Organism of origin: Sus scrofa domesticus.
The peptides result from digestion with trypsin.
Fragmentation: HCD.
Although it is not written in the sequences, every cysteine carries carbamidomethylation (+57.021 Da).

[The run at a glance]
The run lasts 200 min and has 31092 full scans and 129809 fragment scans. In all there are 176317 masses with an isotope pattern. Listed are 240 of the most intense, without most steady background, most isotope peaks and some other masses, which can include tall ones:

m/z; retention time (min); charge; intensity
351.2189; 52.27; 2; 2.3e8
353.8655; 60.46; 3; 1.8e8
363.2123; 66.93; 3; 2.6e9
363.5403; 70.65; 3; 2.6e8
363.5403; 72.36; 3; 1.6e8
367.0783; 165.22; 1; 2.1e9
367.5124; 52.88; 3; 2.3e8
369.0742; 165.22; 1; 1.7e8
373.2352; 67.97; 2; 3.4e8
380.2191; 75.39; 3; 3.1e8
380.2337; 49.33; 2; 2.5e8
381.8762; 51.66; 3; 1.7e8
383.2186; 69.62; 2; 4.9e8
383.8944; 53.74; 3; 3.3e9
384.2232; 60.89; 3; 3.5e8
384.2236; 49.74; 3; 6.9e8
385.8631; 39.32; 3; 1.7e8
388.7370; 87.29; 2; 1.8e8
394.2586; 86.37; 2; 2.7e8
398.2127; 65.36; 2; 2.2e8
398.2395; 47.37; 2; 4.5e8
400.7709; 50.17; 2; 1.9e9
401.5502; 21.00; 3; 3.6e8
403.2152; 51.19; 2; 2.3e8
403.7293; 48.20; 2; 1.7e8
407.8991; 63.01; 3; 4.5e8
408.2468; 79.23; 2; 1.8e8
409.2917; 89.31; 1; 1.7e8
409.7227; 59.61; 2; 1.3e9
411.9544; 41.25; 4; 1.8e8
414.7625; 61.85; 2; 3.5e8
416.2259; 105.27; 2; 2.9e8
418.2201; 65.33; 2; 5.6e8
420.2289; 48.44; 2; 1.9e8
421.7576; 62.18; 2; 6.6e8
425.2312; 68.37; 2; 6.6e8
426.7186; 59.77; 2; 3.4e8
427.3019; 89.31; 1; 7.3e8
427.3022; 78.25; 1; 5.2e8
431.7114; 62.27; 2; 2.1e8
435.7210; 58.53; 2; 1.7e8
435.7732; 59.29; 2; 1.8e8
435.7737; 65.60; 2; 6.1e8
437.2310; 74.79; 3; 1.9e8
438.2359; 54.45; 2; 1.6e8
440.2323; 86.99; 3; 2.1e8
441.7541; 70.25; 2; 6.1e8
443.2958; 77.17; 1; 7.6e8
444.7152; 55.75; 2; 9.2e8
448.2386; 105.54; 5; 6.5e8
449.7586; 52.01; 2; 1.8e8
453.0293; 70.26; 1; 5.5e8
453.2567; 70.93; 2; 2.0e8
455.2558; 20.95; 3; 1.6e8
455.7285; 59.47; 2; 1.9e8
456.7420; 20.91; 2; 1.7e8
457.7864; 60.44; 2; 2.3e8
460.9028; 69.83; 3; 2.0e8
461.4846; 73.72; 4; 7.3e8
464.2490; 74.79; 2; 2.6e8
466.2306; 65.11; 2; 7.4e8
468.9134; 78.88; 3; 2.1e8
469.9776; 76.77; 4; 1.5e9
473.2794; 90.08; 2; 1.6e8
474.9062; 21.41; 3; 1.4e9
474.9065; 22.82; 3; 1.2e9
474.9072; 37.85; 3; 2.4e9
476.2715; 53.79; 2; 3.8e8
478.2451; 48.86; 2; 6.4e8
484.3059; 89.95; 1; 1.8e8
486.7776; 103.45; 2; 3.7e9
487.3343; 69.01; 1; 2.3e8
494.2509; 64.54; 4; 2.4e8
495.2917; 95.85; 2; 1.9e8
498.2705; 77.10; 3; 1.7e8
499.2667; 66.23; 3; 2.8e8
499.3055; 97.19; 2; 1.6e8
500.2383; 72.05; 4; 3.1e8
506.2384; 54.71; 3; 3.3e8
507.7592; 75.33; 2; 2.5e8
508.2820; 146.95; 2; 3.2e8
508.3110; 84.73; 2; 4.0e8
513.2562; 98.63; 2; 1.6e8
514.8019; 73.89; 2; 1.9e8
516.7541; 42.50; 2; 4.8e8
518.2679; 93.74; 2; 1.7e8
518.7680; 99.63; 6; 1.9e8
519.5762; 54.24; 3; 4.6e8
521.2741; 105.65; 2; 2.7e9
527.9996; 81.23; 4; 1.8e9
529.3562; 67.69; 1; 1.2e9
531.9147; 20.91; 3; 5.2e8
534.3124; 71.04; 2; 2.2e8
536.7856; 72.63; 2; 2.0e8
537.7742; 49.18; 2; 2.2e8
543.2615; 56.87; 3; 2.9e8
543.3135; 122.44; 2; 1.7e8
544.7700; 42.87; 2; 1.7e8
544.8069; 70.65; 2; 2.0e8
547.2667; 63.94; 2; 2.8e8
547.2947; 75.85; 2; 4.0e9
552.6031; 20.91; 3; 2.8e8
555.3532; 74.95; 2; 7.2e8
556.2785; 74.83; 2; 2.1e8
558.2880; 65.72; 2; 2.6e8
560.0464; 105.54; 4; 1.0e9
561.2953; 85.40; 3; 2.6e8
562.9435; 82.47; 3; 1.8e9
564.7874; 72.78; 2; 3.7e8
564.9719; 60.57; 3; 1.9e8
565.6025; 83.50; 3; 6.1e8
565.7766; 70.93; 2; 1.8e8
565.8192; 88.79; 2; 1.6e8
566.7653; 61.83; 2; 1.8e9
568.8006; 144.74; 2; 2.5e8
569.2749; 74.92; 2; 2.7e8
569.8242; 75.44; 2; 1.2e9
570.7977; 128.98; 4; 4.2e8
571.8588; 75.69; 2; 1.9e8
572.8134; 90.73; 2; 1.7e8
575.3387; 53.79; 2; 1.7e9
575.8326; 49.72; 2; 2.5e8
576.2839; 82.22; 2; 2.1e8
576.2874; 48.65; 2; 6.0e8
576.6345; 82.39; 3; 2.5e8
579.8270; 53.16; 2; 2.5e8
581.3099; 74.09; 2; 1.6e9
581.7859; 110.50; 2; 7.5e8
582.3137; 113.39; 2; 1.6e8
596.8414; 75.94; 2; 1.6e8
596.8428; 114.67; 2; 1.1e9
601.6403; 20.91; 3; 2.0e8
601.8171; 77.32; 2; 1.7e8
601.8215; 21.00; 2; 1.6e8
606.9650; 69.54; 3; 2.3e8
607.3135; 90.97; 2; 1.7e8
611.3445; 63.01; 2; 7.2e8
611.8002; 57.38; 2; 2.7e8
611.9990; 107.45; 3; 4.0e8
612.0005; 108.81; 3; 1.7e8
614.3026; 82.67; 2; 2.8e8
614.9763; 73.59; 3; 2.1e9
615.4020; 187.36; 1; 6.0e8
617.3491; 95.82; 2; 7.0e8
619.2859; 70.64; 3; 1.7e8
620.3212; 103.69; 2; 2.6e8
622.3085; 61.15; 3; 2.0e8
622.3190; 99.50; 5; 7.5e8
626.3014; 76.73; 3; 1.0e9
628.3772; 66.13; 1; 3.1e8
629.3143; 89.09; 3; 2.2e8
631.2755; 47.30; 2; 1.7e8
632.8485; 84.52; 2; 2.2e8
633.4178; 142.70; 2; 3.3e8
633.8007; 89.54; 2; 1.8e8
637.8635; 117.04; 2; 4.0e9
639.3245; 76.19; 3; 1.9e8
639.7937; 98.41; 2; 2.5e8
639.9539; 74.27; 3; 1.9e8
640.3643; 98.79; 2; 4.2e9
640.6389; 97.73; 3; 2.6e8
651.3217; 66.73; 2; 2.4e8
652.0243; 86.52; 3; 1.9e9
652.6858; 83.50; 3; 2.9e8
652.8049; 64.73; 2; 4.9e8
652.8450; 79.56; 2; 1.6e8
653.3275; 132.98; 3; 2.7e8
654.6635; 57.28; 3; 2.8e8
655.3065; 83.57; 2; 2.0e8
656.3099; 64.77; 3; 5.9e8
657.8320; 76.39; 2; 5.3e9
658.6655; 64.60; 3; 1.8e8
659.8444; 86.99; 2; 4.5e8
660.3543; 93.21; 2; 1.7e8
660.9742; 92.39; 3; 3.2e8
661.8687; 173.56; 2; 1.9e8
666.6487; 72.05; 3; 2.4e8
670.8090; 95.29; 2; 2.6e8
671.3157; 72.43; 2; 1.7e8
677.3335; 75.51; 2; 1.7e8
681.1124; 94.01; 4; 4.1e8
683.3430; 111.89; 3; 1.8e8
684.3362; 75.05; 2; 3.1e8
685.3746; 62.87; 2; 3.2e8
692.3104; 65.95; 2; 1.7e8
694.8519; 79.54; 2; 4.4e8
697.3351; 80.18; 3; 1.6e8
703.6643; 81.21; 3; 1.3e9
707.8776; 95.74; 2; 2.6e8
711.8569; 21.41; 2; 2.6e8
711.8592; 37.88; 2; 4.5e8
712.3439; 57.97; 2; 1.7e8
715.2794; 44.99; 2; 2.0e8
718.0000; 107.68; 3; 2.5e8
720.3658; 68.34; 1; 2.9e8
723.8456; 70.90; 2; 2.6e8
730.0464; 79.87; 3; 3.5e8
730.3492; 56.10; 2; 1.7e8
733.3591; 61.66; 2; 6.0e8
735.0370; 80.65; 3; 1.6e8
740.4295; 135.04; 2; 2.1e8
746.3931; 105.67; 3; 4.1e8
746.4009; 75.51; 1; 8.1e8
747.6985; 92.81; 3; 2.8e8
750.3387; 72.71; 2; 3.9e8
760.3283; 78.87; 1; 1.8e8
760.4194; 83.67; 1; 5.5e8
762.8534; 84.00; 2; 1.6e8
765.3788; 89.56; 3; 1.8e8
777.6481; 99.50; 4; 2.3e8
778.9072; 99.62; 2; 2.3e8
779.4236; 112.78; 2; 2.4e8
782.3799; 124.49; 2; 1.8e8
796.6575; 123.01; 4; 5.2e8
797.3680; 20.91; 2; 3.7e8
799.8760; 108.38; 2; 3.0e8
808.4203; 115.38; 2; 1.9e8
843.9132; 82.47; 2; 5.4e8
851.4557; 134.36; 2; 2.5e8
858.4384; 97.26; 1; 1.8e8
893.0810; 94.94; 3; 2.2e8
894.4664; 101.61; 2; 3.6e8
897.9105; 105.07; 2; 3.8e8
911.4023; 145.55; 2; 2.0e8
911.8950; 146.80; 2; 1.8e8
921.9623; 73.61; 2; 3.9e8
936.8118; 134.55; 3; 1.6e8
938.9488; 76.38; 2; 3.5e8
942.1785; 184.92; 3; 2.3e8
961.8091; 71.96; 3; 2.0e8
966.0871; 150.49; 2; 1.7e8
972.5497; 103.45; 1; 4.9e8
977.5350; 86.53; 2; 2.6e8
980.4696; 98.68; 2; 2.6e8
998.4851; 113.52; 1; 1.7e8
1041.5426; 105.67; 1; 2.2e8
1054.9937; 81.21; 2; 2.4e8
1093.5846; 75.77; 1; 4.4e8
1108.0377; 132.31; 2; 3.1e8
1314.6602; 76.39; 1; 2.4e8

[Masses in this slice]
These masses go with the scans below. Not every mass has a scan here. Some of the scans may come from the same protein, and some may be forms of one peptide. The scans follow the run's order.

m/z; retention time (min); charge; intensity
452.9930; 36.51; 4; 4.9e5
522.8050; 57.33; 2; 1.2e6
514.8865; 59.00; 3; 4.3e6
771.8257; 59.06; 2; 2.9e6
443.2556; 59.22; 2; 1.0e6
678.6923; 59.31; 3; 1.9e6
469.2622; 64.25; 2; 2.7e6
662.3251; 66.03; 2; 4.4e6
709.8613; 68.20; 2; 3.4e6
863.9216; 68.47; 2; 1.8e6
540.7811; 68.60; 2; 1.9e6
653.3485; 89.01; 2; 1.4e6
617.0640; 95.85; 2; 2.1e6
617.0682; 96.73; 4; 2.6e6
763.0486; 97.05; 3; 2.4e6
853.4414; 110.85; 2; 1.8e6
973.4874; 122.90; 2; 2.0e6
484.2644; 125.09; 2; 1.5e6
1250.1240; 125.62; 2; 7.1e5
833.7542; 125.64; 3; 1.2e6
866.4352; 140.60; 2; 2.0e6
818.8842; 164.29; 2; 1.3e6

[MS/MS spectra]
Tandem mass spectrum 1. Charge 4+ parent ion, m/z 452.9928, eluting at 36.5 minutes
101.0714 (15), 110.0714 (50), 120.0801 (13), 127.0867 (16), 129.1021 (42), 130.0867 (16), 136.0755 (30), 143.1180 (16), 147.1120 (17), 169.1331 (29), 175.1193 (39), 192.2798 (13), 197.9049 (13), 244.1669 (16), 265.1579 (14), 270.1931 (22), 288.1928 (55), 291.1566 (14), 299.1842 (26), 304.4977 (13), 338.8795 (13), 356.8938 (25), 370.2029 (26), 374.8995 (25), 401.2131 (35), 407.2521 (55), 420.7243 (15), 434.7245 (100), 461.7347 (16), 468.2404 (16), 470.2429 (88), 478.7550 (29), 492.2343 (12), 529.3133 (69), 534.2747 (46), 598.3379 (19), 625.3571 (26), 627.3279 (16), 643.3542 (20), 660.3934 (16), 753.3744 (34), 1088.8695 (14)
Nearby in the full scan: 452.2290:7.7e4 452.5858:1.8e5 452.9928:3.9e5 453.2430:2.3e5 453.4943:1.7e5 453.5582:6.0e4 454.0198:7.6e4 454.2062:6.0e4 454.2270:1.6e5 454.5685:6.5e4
Peptide: LRAFHNEAQVNPERK (very high)
From: T-complex protein 1 subunit alpha (A0A8D1D132)
Fragment annotation: {"434.72": "b_7++", "470.24": "b_8++", "529.31": "y_4", "110.07": "imm. H", "534.27": "b_9++", "129.10": "y_1-H2O", "625.36": "b_5", "370.20": "b_6++", "270.19": "b_2", "643.35": "y_5", "147.11": "y_1", "130.09": "y_1-NH3", "127.09": "b_2-NH3++", "461.73": "b_8-NH3++", "101.07": "imm. Q", "265.16": "y_4++", "120.08": "imm. F"}

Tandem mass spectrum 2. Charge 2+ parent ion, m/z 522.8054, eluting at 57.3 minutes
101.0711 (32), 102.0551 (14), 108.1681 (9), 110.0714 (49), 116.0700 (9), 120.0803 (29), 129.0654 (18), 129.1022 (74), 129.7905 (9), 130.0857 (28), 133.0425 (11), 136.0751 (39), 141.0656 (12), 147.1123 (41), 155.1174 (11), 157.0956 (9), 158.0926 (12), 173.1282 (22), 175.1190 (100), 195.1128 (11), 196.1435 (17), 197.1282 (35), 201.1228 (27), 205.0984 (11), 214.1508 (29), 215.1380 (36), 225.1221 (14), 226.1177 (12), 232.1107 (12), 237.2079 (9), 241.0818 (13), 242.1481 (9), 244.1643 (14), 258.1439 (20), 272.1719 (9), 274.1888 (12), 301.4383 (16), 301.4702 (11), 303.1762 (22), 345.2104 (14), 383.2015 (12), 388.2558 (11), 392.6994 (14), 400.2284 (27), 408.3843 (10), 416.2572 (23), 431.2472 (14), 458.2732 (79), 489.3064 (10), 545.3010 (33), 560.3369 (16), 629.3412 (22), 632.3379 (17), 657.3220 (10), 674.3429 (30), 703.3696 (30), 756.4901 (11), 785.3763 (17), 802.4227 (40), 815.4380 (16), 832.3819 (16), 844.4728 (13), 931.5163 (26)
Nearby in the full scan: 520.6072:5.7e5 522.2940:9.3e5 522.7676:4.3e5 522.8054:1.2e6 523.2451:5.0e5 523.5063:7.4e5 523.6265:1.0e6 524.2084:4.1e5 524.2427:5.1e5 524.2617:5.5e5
Peptide: ISGNLATIQK (very high)
From: Rho GTPase-activating protein 27 (ARHGAP27, A0A8D1CCU0)
Fragment annotation: {"129.10": "y_1-H2O", "147.11": "y_1", "101.07": "imm. Q", "130.09": "y_1-NH3", "201.12": "b_2", "931.52": "y_9", "173.13": "a_2", "258.14": "b_3", "560.34": "y_5", "388.26": "y_3", "489.31": "y_4"}

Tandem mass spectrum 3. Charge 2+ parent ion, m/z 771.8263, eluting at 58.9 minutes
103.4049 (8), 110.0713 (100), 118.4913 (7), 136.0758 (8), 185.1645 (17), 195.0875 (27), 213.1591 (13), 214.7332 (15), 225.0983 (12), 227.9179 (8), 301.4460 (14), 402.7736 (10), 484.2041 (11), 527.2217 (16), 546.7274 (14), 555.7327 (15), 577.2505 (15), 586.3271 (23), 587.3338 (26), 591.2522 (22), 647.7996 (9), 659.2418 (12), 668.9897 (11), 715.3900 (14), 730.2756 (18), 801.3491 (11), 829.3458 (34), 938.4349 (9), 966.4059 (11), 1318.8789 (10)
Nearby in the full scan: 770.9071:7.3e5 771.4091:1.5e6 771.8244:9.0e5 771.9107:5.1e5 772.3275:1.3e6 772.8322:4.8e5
Peptide: HGGYEDAVHSGALDD (very high)
From: T-complex protein 1 subunit alpha (A0A8D1D132)
Fragment annotation: {"110.07": "imm. H", "829.35": "b_8", "195.09": "b_2", "591.25": "b_12++", "730.28": "b_7", "527.22": "b_10++", "555.73": "b_11++", "577.25": "y_6", "546.73": "b_11-H2O++", "659.24": "b_6", "225.10": "internal HS", "966.41": "b_9", "801.35": "a_8", "647.80": "b_13++", "136.08": "imm. Y"}

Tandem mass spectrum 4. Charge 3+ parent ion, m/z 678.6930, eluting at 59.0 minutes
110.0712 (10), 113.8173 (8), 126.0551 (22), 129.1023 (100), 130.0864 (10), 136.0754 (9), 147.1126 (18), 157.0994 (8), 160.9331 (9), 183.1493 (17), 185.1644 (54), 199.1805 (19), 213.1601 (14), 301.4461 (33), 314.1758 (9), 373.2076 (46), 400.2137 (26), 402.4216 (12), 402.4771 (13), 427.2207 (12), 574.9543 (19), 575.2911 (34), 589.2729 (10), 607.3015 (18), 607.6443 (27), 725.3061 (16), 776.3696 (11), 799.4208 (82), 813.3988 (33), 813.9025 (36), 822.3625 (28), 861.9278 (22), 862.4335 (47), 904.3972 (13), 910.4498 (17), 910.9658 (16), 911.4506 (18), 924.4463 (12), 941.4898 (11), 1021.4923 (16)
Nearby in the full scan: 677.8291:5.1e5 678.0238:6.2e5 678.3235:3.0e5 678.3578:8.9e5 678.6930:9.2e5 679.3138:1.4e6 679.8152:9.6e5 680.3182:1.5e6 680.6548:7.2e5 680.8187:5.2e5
Peptide: VIPPPGQTEDAKPISEPEK via the M+2 peak (high)
From: Hypoxia up-regulated protein 1 (HYOU1, A0A8D1FU70)
Fragment annotation: {"129.10": "y_1-H2O", "799.42": "y_7", "185.16": "a_2", "862.43": "y_16++ isotope", "373.21": "y_3", "813.90": "y_15++ isotope", "575.29": "y_16+++ isotope", "813.40": "y_15++", "400.21": "y_7++", "861.93": "y_16++", "574.95": "y_16+++", "147.11": "y_1", "910.45": "y_17++", "213.16": "b_2", "427.22": "internal PISE", "589.27": "y_5", "130.09": "y_1-NH3"}

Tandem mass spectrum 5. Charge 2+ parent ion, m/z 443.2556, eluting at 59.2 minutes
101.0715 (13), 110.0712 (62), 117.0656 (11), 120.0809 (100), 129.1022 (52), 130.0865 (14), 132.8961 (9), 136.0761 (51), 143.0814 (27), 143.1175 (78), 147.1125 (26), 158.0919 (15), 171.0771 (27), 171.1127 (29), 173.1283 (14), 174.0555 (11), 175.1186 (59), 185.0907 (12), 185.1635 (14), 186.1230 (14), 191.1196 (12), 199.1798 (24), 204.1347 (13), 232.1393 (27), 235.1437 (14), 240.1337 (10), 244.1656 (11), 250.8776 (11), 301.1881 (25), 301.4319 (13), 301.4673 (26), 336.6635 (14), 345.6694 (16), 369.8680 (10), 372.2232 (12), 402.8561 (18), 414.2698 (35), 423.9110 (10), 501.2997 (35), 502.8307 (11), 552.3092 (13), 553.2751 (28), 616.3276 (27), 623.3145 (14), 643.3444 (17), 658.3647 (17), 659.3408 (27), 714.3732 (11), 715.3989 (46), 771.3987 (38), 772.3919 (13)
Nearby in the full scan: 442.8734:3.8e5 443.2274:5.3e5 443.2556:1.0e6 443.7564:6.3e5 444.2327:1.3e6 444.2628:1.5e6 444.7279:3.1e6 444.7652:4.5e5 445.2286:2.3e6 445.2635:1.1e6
Peptide: AVVDSPLGK (very high)
From: Methylated-DNA--protein-cysteine methyltransferase (MGMT, A0A8D0PEI5)
Fragment annotation: {"143.12": "a_2", "129.10": "y_1-H2O", "715.40": "y_7", "501.30": "y_5", "414.27": "y_4", "171.11": "b_2", "616.33": "y_6", "147.11": "y_1", "130.09": "y_1-NH3", "186.12": "y_2-H2O", "204.13": "y_2"}

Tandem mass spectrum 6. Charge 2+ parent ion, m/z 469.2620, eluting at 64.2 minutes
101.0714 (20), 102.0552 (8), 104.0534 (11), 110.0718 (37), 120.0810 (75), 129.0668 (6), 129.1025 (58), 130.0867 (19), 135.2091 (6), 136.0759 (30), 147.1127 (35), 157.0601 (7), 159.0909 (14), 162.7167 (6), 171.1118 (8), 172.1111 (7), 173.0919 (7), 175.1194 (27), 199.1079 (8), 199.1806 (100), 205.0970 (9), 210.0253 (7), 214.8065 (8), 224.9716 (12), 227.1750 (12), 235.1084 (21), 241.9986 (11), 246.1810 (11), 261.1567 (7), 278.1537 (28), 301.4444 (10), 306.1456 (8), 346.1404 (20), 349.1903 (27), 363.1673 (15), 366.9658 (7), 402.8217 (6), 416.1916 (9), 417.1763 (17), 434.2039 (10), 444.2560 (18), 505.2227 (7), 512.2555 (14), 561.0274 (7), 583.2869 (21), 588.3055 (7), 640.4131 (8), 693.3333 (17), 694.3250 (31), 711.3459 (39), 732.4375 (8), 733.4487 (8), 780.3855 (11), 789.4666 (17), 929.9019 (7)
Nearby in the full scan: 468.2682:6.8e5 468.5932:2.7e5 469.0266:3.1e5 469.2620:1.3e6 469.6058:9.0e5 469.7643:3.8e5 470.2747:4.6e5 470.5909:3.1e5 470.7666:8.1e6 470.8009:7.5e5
Peptide: LIQAYAMK (very high)
From: Leucine-rich PPR motif-containing protein, mitochondrial (LRPPRC, A0A8D1Z031)
Fragment annotation: {"199.18": "a_2", "129.10": "y_1-H2O", "711.35": "y_6", "147.11": "y_1", "694.33": "y_6-NH3", "136.08": "imm. Y", "278.15": "y_2", "349.19": "y_3", "583.29": "y_5", "101.07": "imm. Q", "130.09": "y_1-NH3", "363.17": "internal QAY", "512.26": "y_4", "227.18": "b_2", "104.05": "imm. M", "434.20": "internal QAYA", "306.15": "internal AYA"}

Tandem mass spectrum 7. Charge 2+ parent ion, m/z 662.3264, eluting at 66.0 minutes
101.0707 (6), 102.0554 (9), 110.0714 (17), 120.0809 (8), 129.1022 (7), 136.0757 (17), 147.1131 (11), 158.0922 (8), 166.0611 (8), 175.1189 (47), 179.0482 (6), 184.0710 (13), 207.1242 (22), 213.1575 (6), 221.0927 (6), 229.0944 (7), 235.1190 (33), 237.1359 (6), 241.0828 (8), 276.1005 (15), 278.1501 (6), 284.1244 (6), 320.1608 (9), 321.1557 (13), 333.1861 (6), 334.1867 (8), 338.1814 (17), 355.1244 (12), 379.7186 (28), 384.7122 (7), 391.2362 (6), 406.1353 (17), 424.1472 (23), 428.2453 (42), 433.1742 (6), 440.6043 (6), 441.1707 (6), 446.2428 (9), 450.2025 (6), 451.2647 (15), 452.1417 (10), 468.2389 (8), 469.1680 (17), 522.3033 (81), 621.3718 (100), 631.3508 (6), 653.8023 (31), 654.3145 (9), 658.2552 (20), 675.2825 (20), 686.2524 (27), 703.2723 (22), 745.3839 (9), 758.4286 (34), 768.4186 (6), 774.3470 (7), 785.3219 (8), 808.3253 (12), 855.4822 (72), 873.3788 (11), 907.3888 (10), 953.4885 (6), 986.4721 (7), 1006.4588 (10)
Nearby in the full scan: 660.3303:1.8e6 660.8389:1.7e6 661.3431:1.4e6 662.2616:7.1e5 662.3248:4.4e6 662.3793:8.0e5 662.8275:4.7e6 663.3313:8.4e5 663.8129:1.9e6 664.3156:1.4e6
Peptide: [Gln->pyro-Glu]-QENNPHVALYR (very high)
From: Hypoxia up-regulated protein 1 (HYOU1, A0A8D1FU70)
Fragment annotation: {"621.37": "y_5", "522.30": "y_4", "855.48": "y_7", "175.12": "y_1", "428.25": "y_7++", "758.43": "y_6", "235.12": "internal PH", "379.72": "y_6++", "686.25": "b_6-NH3", "703.27": "b_6", "207.12": "internal PH-CO", "675.28": "a_6", "110.07": "imm. H", "469.17": "b_4", "136.08": "imm. Y", "338.18": "y_2", "451.26": "y_3", "321.16": "y_2-NH3", "355.12": "b_3", "873.38": "b_8", "452.14": "b_4-NH3", "102.06": "imm. E", "241.08": "b_2", "785.32": "b_7-NH3", "334.19": "internal PHV", "158.09": "y_1-NH3", "229.09": "internal NN", "986.47": "b_9", "101.07": "imm. Q", "237.14": "internal HV", "441.17": "a_4"}
Probably co-isolated: YGVVVCEADTGR (2+, m/z 663.31): b_2 221.09, b_3 320.16, y_3 333.19, y_7 808.33, y_8 907.39, y_9 1006.46

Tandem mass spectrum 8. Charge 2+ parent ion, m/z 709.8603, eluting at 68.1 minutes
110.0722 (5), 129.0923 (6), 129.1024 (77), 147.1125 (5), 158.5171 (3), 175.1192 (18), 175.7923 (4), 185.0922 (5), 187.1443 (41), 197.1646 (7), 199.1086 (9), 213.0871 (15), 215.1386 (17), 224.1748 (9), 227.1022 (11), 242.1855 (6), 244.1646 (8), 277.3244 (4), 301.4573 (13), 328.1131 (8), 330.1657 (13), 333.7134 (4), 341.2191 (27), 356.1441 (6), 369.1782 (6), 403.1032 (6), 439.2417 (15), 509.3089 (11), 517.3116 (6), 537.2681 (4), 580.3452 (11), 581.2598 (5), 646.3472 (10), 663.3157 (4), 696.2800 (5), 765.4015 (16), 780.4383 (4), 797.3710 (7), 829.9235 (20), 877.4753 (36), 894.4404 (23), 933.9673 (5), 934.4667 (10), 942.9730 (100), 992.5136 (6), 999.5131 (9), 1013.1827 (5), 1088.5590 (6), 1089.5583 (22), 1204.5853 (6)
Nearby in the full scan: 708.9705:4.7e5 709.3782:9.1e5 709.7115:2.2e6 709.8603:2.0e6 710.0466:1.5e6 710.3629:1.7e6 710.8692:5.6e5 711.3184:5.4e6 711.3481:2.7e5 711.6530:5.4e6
Peptide: TLDPDPAEAPAPPK (very high)
From: Methylated-DNA--protein-cysteine methyltransferase (MGMT, A0A8D0PEI5)
Fragment annotation: {"129.10": "y_1-H2O", "187.14": "a_2", "877.48": "y_9", "341.22": "y_3", "1089.56": "y_11", "215.14": "b_2", "439.24": "y_9++", "330.17": "b_3", "580.35": "y_6", "509.31": "y_5", "328.11": "internal DPD", "244.16": "y_2", "992.51": "y_10", "369.18": "internal PAEA", "1204.59": "y_12", "147.11": "y_1", "581.26": "internal PDPAEA", "537.27": "internal PAEAPA"}

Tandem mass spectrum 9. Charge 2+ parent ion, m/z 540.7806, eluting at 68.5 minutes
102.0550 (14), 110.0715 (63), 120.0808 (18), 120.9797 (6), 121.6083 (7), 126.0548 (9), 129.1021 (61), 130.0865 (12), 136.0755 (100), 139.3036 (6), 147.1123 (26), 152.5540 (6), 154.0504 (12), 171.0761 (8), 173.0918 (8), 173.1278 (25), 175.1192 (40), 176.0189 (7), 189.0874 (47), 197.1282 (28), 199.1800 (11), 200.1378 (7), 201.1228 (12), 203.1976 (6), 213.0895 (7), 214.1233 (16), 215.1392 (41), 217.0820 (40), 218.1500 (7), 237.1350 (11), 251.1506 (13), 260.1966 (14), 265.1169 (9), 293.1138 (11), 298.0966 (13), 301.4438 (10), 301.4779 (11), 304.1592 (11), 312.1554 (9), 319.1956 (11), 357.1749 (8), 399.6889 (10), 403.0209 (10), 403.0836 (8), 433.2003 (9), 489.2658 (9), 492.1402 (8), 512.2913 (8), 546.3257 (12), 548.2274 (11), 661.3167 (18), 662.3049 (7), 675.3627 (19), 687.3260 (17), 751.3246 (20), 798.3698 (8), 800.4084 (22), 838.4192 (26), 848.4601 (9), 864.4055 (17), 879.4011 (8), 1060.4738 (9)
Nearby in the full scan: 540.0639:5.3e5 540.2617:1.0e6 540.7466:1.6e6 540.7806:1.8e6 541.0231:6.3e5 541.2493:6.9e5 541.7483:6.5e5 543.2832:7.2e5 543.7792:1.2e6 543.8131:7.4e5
Peptide: ELYENLTAK (very high)
From: Leucine-rich PPR motif-containing protein, mitochondrial (LRPPRC, A0A8D1Z031)
Fragment annotation: {"136.08": "imm. Y", "129.10": "y_1-H2O", "215.14": "a_2", "838.42": "y_7", "147.11": "y_1", "675.36": "y_6", "102.06": "a_1", "130.09": "y_1-NH3", "201.12": "y_2-NH3", "546.33": "y_5", "319.20": "y_3", "357.17": "internal ENL", "200.14": "y_2-H2O", "218.15": "y_2"}

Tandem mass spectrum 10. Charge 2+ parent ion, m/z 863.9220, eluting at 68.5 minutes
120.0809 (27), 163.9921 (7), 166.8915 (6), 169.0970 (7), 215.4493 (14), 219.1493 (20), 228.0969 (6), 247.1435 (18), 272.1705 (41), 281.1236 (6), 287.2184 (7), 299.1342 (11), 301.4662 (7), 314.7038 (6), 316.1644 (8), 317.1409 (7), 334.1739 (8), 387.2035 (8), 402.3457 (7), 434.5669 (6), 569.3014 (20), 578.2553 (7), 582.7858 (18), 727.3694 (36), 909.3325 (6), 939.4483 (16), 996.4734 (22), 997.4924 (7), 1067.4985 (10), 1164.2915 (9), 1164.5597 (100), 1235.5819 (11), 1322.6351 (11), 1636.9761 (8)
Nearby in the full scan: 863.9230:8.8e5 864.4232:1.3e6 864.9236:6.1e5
Peptide: FVSASAPAGPDGTPAEPR (very high)
From: Rho GTPase-activating protein 27 (ARHGAP27, A0A8D1CCU0)
Fragment annotation: {"1164.56": "y_12", "272.17": "y_2", "727.37": "y_7", "120.08": "imm. F", "996.47": "y_10", "219.15": "a_2", "569.30": "y_5", "582.79": "y_12++", "247.14": "b_2", "939.45": "y_9", "1322.64": "y_14", "1235.58": "y_13", "1067.50": "y_11", "387.20": "b_4-H2O", "334.17": "b_3", "316.16": "b_3-H2O", "169.10": "internal AP"}

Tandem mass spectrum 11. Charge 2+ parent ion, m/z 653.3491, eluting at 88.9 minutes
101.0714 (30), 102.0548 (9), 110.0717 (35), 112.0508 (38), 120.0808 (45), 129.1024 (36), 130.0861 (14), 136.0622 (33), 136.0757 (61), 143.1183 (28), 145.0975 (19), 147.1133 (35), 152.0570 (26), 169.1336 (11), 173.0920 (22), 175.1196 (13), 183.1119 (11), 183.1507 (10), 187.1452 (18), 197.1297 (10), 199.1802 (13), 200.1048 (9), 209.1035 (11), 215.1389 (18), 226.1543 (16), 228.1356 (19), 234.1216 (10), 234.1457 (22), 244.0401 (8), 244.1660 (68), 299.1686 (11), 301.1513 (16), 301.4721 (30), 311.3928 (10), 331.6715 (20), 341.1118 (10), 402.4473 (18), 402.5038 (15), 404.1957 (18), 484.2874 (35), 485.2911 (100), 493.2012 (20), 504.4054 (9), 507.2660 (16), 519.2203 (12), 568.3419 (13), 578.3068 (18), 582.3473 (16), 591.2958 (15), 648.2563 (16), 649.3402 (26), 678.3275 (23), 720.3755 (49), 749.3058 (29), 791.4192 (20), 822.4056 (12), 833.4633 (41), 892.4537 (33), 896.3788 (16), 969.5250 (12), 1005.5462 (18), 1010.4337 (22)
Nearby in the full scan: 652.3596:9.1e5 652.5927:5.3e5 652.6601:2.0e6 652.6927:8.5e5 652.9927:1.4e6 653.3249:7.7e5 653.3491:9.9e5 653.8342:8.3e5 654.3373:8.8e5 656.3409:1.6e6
Peptide: TAQLTLSDLESK (very high)
From: Leucine-rich PPR motif-containing protein, mitochondrial (LRPPRC, A0A8D1Z031)
Fragment annotation: {"129.10": "y_1-H2O", "147.11": "y_1", "892.45": "y_8", "101.07": "imm. Q", "678.33": "y_6", "234.15": "y_2", "173.09": "b_2", "791.42": "y_7", "145.10": "a_2", "1005.55": "y_9", "301.15": "b_3", "591.30": "y_5", "130.09": "y_1-NH3", "102.05": "imm. E"}

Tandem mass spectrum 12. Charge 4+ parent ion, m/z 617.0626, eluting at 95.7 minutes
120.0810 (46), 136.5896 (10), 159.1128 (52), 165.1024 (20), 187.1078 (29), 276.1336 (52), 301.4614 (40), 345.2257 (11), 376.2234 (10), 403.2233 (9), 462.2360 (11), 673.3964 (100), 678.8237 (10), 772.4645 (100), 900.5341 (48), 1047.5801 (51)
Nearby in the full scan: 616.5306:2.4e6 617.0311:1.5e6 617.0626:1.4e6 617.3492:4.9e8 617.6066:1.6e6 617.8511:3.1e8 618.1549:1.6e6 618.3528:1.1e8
Peptide: LRVPCEAPGN[Deamidated]ADHFQGLLSGVAR (low)
From: EKC/KEOPS complex subunit GON7 (GON7, P0C8B5), if the peptide is right
Fragment annotation: {"772.46": "y_8", "276.13": "internal FQ", "1047.58": "y_10", "900.53": "y_9", "120.08": "imm. F", "462.24": "b_8++", "345.23": "y_3"}

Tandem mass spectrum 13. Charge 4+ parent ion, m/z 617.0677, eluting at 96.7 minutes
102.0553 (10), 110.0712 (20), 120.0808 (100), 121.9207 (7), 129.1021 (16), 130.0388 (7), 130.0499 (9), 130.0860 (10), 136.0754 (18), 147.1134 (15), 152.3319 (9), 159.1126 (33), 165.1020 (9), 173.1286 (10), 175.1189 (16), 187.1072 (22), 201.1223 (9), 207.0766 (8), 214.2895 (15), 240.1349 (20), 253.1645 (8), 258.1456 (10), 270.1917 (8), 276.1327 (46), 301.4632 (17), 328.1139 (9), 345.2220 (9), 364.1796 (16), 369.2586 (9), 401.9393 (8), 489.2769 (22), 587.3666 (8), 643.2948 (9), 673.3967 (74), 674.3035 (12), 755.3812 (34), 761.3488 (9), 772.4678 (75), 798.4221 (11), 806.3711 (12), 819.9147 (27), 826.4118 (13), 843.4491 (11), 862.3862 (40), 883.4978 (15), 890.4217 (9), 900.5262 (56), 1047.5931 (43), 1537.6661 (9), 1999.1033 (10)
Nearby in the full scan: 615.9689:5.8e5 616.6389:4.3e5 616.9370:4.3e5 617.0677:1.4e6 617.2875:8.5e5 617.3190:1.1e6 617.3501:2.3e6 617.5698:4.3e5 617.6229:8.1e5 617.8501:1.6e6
Peptide: LRVPCEAPGNADHFQGLLSGVAR via the M+1 peak (high)
From: EKC/KEOPS complex subunit GON7 (GON7, P0C8B5)
Fragment annotation: {"120.08": "imm. F", "772.47": "y_8", "900.53": "y_9", "276.13": "internal FQ", "1047.59": "y_10", "755.38": "b_6", "819.91": "y_16++", "489.28": "y_5", "110.07": "imm. H", "240.13": "internal LSG-H2O", "175.12": "y_1", "883.50": "y_9-NH3", "826.41": "b_7", "798.42": "a_7", "258.15": "internal LSG", "102.06": "imm. E", "173.13": "internal LS-CO", "201.12": "internal LS", "369.26": "b_3", "345.22": "y_3", "270.19": "b_2", "253.16": "b_2-NH3"}

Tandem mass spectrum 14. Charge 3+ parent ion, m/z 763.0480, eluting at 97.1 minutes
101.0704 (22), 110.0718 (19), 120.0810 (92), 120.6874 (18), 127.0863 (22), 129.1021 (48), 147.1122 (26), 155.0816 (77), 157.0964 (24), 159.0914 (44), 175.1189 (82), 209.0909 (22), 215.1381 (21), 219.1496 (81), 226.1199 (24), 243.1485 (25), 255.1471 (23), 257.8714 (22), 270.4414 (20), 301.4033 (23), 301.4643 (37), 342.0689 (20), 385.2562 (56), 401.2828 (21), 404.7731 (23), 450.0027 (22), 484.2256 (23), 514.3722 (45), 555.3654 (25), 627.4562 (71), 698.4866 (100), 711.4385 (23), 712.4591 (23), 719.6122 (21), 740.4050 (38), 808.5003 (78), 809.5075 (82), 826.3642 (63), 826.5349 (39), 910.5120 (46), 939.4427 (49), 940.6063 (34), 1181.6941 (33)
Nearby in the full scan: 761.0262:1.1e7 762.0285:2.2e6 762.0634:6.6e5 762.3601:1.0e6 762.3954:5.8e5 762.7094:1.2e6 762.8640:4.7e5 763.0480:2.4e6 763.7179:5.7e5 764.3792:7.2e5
Peptide: VFDNTCHSGSPGSNQALLLLR via the M+1 peak (high)
From: Leucine-rich PPR motif-containing protein, mitochondrial (LRPPRC, A0A8D1Z031)
Fragment annotation: {"698.49": "y_6", "120.08": "imm. F", "175.12": "y_1", "219.15": "a_2", "627.46": "y_5", "514.37": "y_4", "826.53": "y_7", "940.61": "y_8", "1181.69": "y_11", "101.07": "imm. Q", "401.28": "y_3", "110.07": "imm. H"}

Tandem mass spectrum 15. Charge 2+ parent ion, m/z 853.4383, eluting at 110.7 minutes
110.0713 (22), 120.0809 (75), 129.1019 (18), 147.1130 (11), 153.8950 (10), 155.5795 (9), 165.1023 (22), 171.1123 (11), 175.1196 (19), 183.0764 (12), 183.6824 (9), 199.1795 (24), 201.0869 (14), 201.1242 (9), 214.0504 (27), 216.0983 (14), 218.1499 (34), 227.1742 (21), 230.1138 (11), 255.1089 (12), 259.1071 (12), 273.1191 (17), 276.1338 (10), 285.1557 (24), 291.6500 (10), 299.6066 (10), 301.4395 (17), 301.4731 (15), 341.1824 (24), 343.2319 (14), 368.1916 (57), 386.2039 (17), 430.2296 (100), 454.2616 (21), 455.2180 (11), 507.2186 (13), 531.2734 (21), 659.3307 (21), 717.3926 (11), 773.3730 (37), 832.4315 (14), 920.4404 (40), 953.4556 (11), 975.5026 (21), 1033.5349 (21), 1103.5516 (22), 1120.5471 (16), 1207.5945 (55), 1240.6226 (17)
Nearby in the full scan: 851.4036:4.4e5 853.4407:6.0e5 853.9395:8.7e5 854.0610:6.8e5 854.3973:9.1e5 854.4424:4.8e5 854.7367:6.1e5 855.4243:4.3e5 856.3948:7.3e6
Peptide: LGNTISSLFGGGATPDAK (very high)
From: Hypoxia up-regulated protein 1 (HYOU1, A0A8D1FU70)
Fragment annotation: {"430.23": "y_4", "120.08": "imm. F", "368.19": "b_4-H2O", "1207.59": "y_13", "920.44": "y_10", "773.37": "y_9", "218.15": "y_2", "285.16": "b_3", "1103.55": "y_12-NH3", "1033.53": "y_11", "531.27": "y_5", "659.33": "y_7", "129.10": "y_1-H2O", "273.12": "internal GNT", "386.20": "b_4", "1120.55": "y_12", "216.10": "internal NT", "255.11": "internal GNT-H2O", "230.11": "internal GAT", "171.11": "b_2", "147.11": "y_1", "201.12": "y_2-NH3"}

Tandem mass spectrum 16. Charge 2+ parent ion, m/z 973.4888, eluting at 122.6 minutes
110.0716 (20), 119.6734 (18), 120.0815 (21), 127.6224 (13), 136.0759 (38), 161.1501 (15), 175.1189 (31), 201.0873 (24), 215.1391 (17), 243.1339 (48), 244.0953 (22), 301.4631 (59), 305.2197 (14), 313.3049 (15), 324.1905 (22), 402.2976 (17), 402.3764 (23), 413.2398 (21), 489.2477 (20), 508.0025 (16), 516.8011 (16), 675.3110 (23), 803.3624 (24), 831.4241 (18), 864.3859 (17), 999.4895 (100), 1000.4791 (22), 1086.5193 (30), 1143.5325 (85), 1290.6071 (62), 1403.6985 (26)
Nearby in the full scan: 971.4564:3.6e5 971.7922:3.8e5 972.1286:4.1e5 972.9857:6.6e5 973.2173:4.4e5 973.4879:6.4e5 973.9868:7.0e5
Peptide: ELVAELFGSPVQGEAQDR via the M+1 peak (very high)
From: EKC/KEOPS complex subunit GON7 (GON7, P0C8B5)
Fragment annotation: {"999.49": "y_9", "1143.53": "y_11", "1290.61": "y_12", "243.13": "b_2", "175.12": "y_1", "1086.52": "y_10", "1403.70": "y_13", "201.09": "internal AE", "803.36": "y_7", "675.31": "y_6", "324.19": "b_3-H2O", "244.10": "internal QD", "120.08": "imm. F", "413.24": "b_4", "489.25": "y_4", "215.14": "a_2"}

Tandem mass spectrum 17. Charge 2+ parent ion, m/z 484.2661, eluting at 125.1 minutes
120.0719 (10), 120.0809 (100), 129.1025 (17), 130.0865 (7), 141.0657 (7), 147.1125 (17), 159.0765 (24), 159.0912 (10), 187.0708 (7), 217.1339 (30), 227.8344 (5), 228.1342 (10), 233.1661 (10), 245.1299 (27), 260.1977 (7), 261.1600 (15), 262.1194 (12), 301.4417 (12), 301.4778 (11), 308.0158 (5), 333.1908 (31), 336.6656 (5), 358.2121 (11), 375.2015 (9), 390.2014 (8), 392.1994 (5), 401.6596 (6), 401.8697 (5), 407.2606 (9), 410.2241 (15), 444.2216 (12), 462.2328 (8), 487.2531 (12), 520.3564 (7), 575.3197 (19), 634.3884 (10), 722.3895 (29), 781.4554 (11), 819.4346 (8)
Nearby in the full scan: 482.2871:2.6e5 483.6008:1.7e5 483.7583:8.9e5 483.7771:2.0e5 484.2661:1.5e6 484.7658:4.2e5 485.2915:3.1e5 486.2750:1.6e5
Peptide: DAFNIFLK (very high)
From: Leucine-rich PPR motif-containing protein, mitochondrial (LRPPRC, A0A8D1Z031)
Fragment annotation: {"120.08": "imm. F", "159.08": "a_2", "147.11": "y_1", "129.10": "y_1-H2O", "781.46": "y_6", "634.39": "y_5", "375.20": "internal FNI", "407.26": "y_3", "130.09": "y_1-NH3", "187.07": "b_2", "260.20": "y_2", "520.36": "y_4"}

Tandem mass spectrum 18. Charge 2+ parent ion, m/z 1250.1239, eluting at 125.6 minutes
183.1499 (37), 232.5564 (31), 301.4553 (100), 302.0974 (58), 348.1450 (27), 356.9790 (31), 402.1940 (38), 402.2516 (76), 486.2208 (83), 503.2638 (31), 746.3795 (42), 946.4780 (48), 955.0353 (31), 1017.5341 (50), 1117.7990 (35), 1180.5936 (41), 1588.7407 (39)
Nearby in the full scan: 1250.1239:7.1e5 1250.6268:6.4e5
Peptide: ALDEGIPITSASYYATVTQDQVR via the M+1 peak (high)
From: Queuosine 5'-phosphate N-glycosylase/hydrolase (A0A8D0RWJ2)
Fragment annotation: {"486.22": "b_5", "402.25": "y_3", "302.10": "internal DEG", "1017.53": "y_9", "746.38": "y_6", "1180.59": "y_10", "1588.74": "y_14"}

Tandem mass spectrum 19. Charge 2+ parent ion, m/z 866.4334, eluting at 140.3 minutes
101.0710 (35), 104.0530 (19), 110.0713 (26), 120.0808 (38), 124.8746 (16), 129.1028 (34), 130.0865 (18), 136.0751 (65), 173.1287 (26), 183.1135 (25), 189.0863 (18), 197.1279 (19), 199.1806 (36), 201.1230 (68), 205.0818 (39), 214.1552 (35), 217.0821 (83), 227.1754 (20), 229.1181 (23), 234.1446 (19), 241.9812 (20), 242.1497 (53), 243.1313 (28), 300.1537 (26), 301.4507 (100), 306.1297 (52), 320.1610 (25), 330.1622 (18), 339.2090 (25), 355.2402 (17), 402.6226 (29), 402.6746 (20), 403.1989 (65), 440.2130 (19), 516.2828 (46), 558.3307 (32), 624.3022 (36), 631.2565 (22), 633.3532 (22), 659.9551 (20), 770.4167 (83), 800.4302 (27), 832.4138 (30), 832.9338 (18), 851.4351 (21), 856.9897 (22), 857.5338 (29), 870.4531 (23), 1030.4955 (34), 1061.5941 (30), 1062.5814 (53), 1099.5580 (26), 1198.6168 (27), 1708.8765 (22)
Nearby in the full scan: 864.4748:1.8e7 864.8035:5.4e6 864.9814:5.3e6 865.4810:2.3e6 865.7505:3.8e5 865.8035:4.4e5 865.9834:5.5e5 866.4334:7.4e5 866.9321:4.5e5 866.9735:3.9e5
Peptide: EVALESQLQSLEVTDA (high)
From: Serine--tRNA ligase, cytoplasmic (SARS1, A0A287BJI6)
Fragment annotation: {"201.12": "a_2", "306.13": "y_3", "205.08": "y_2", "101.07": "imm. Q", "1198.62": "b_11", "300.15": "b_3", "229.12": "b_2", "870.45": "b_8"}

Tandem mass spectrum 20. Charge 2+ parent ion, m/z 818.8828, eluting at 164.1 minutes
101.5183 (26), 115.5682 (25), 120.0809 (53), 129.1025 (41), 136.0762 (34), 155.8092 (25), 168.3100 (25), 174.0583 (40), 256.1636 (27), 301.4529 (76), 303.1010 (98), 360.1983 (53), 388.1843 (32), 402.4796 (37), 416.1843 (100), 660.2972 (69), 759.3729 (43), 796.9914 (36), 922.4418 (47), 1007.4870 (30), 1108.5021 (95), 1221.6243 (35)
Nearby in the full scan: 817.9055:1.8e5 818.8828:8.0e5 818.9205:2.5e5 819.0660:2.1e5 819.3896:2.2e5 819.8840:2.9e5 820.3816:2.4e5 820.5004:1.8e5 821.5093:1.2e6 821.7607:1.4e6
Peptide: [Acetyl]-MELLGEYVGQDGQR (very high)
From: EKC/KEOPS complex subunit GON7 (GON7, P0C8B5)
Fragment annotation: {"416.18": "b_3", "303.10": "b_2", "1108.50": "y_10", "360.20": "y_3", "922.44": "y_8", "759.37": "y_7", "174.06": "b_1", "136.08": "imm. Y"}

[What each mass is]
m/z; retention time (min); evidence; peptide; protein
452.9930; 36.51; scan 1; LRAFHNEAQVNPERK; T-complex protein 1 subunit alpha (A0A8D1D132)
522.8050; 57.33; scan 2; ISGNLATIQK; ARHGAP27
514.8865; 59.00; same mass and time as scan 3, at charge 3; HGGYEDAVHSGALDD; T-complex protein 1 subunit alpha (A0A8D1D132)
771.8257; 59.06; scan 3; HGGYEDAVHSGALDD; T-complex protein 1 subunit alpha (A0A8D1D132)
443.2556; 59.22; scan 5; AVVDSPLGK; MGMT
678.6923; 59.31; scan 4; VIPPPGQTEDAKPISEPEK via the M+2 peak; HYOU1
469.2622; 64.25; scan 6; LIQAYAMK; LRPPRC
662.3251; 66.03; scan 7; [Gln->pyro-Glu]-QENNPHVALYR; HYOU1
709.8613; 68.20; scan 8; TLDPDPAEAPAPPK; MGMT
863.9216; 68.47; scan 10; FVSASAPAGPDGTPAEPR; ARHGAP27
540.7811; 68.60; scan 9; ELYENLTAK; LRPPRC
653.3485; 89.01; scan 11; TAQLTLSDLESK; LRPPRC
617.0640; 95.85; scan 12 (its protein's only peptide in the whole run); LRVPCEAPGN[Deamidated]ADHFQGLLSGVAR (only a guess); GON7, if the peptide is right (rests on one peptide)
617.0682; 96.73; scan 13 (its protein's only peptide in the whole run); LRVPCEAPGNADHFQGLLSGVAR via the M+1 peak; GON7 (rests on one peptide)
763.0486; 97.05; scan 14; VFDNTCHSGSPGSNQALLLLR via the M+1 peak; LRPPRC
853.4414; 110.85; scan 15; LGNTISSLFGGGATPDAK; HYOU1
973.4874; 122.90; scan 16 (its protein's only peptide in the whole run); ELVAELFGSPVQGEAQDR via the M+1 peak; GON7 (rests on one peptide)
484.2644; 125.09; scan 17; DAFNIFLK; LRPPRC
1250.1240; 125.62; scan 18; ALDEGIPITSASYYATVTQDQVR via the M+1 peak; Queuosine 5'-phosphate N-glycosylase/hydrolase (A0A8D0RWJ2)
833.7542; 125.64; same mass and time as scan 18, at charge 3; ALDEGIPITSASYYATVTQDQVR via the M+1 peak; Queuosine 5'-phosphate N-glycosylase/hydrolase (A0A8D0RWJ2)
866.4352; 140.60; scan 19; EVALESQLQSLEVTDA; SARS1
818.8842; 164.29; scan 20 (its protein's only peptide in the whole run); [Acetyl]-MELLGEYVGQDGQR; GON7 (rests on one peptide)

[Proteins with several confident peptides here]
- Scans 1 and 3: 2 peptides of T-complex protein 1 subunit alpha (A0A8D1D132). These scans cover residues 470-484 and 545-559 of its 559 residues.
- Scans 2 and 10: 2 peptides of Rho GTPase-activating protein 27 (ARHGAP27, A0A8D1CCU0). These scans cover residues 96-113 and 708-717 of its 863 residues.
- Scans 4, 7 and 15: 3 peptides of Hypoxia up-regulated protein 1 (HYOU1, A0A8D1FU70). These scans cover residues 107-117, 577-594 and 998-1016 of its 1055 residues.
- Scans 5 and 8: 2 peptides of Methylated-DNA--protein-cysteine methyltransferase (MGMT, A0A8D0PEI5). These scans cover residues 212-220 and 240-253 of its 414 residues.
- Scans 6, 9, 11, 14 and 17: 5 peptides of Leucine-rich PPR motif-containing protein, mitochondrial (LRPPRC, A0A8D1Z031). These scans cover residues 109-129, 657-668, 1050-1057, 1145-1152 and 1339-1347 of its 1422 residues.
- Scans 13, 16 and 20: 3 peptides of EKC/KEOPS complex subunit GON7 (GON7, P0C8B5). These scans cover residues 1-14, 17-39 and 42-59 of its 100 residues. Scan 12 may belong here too.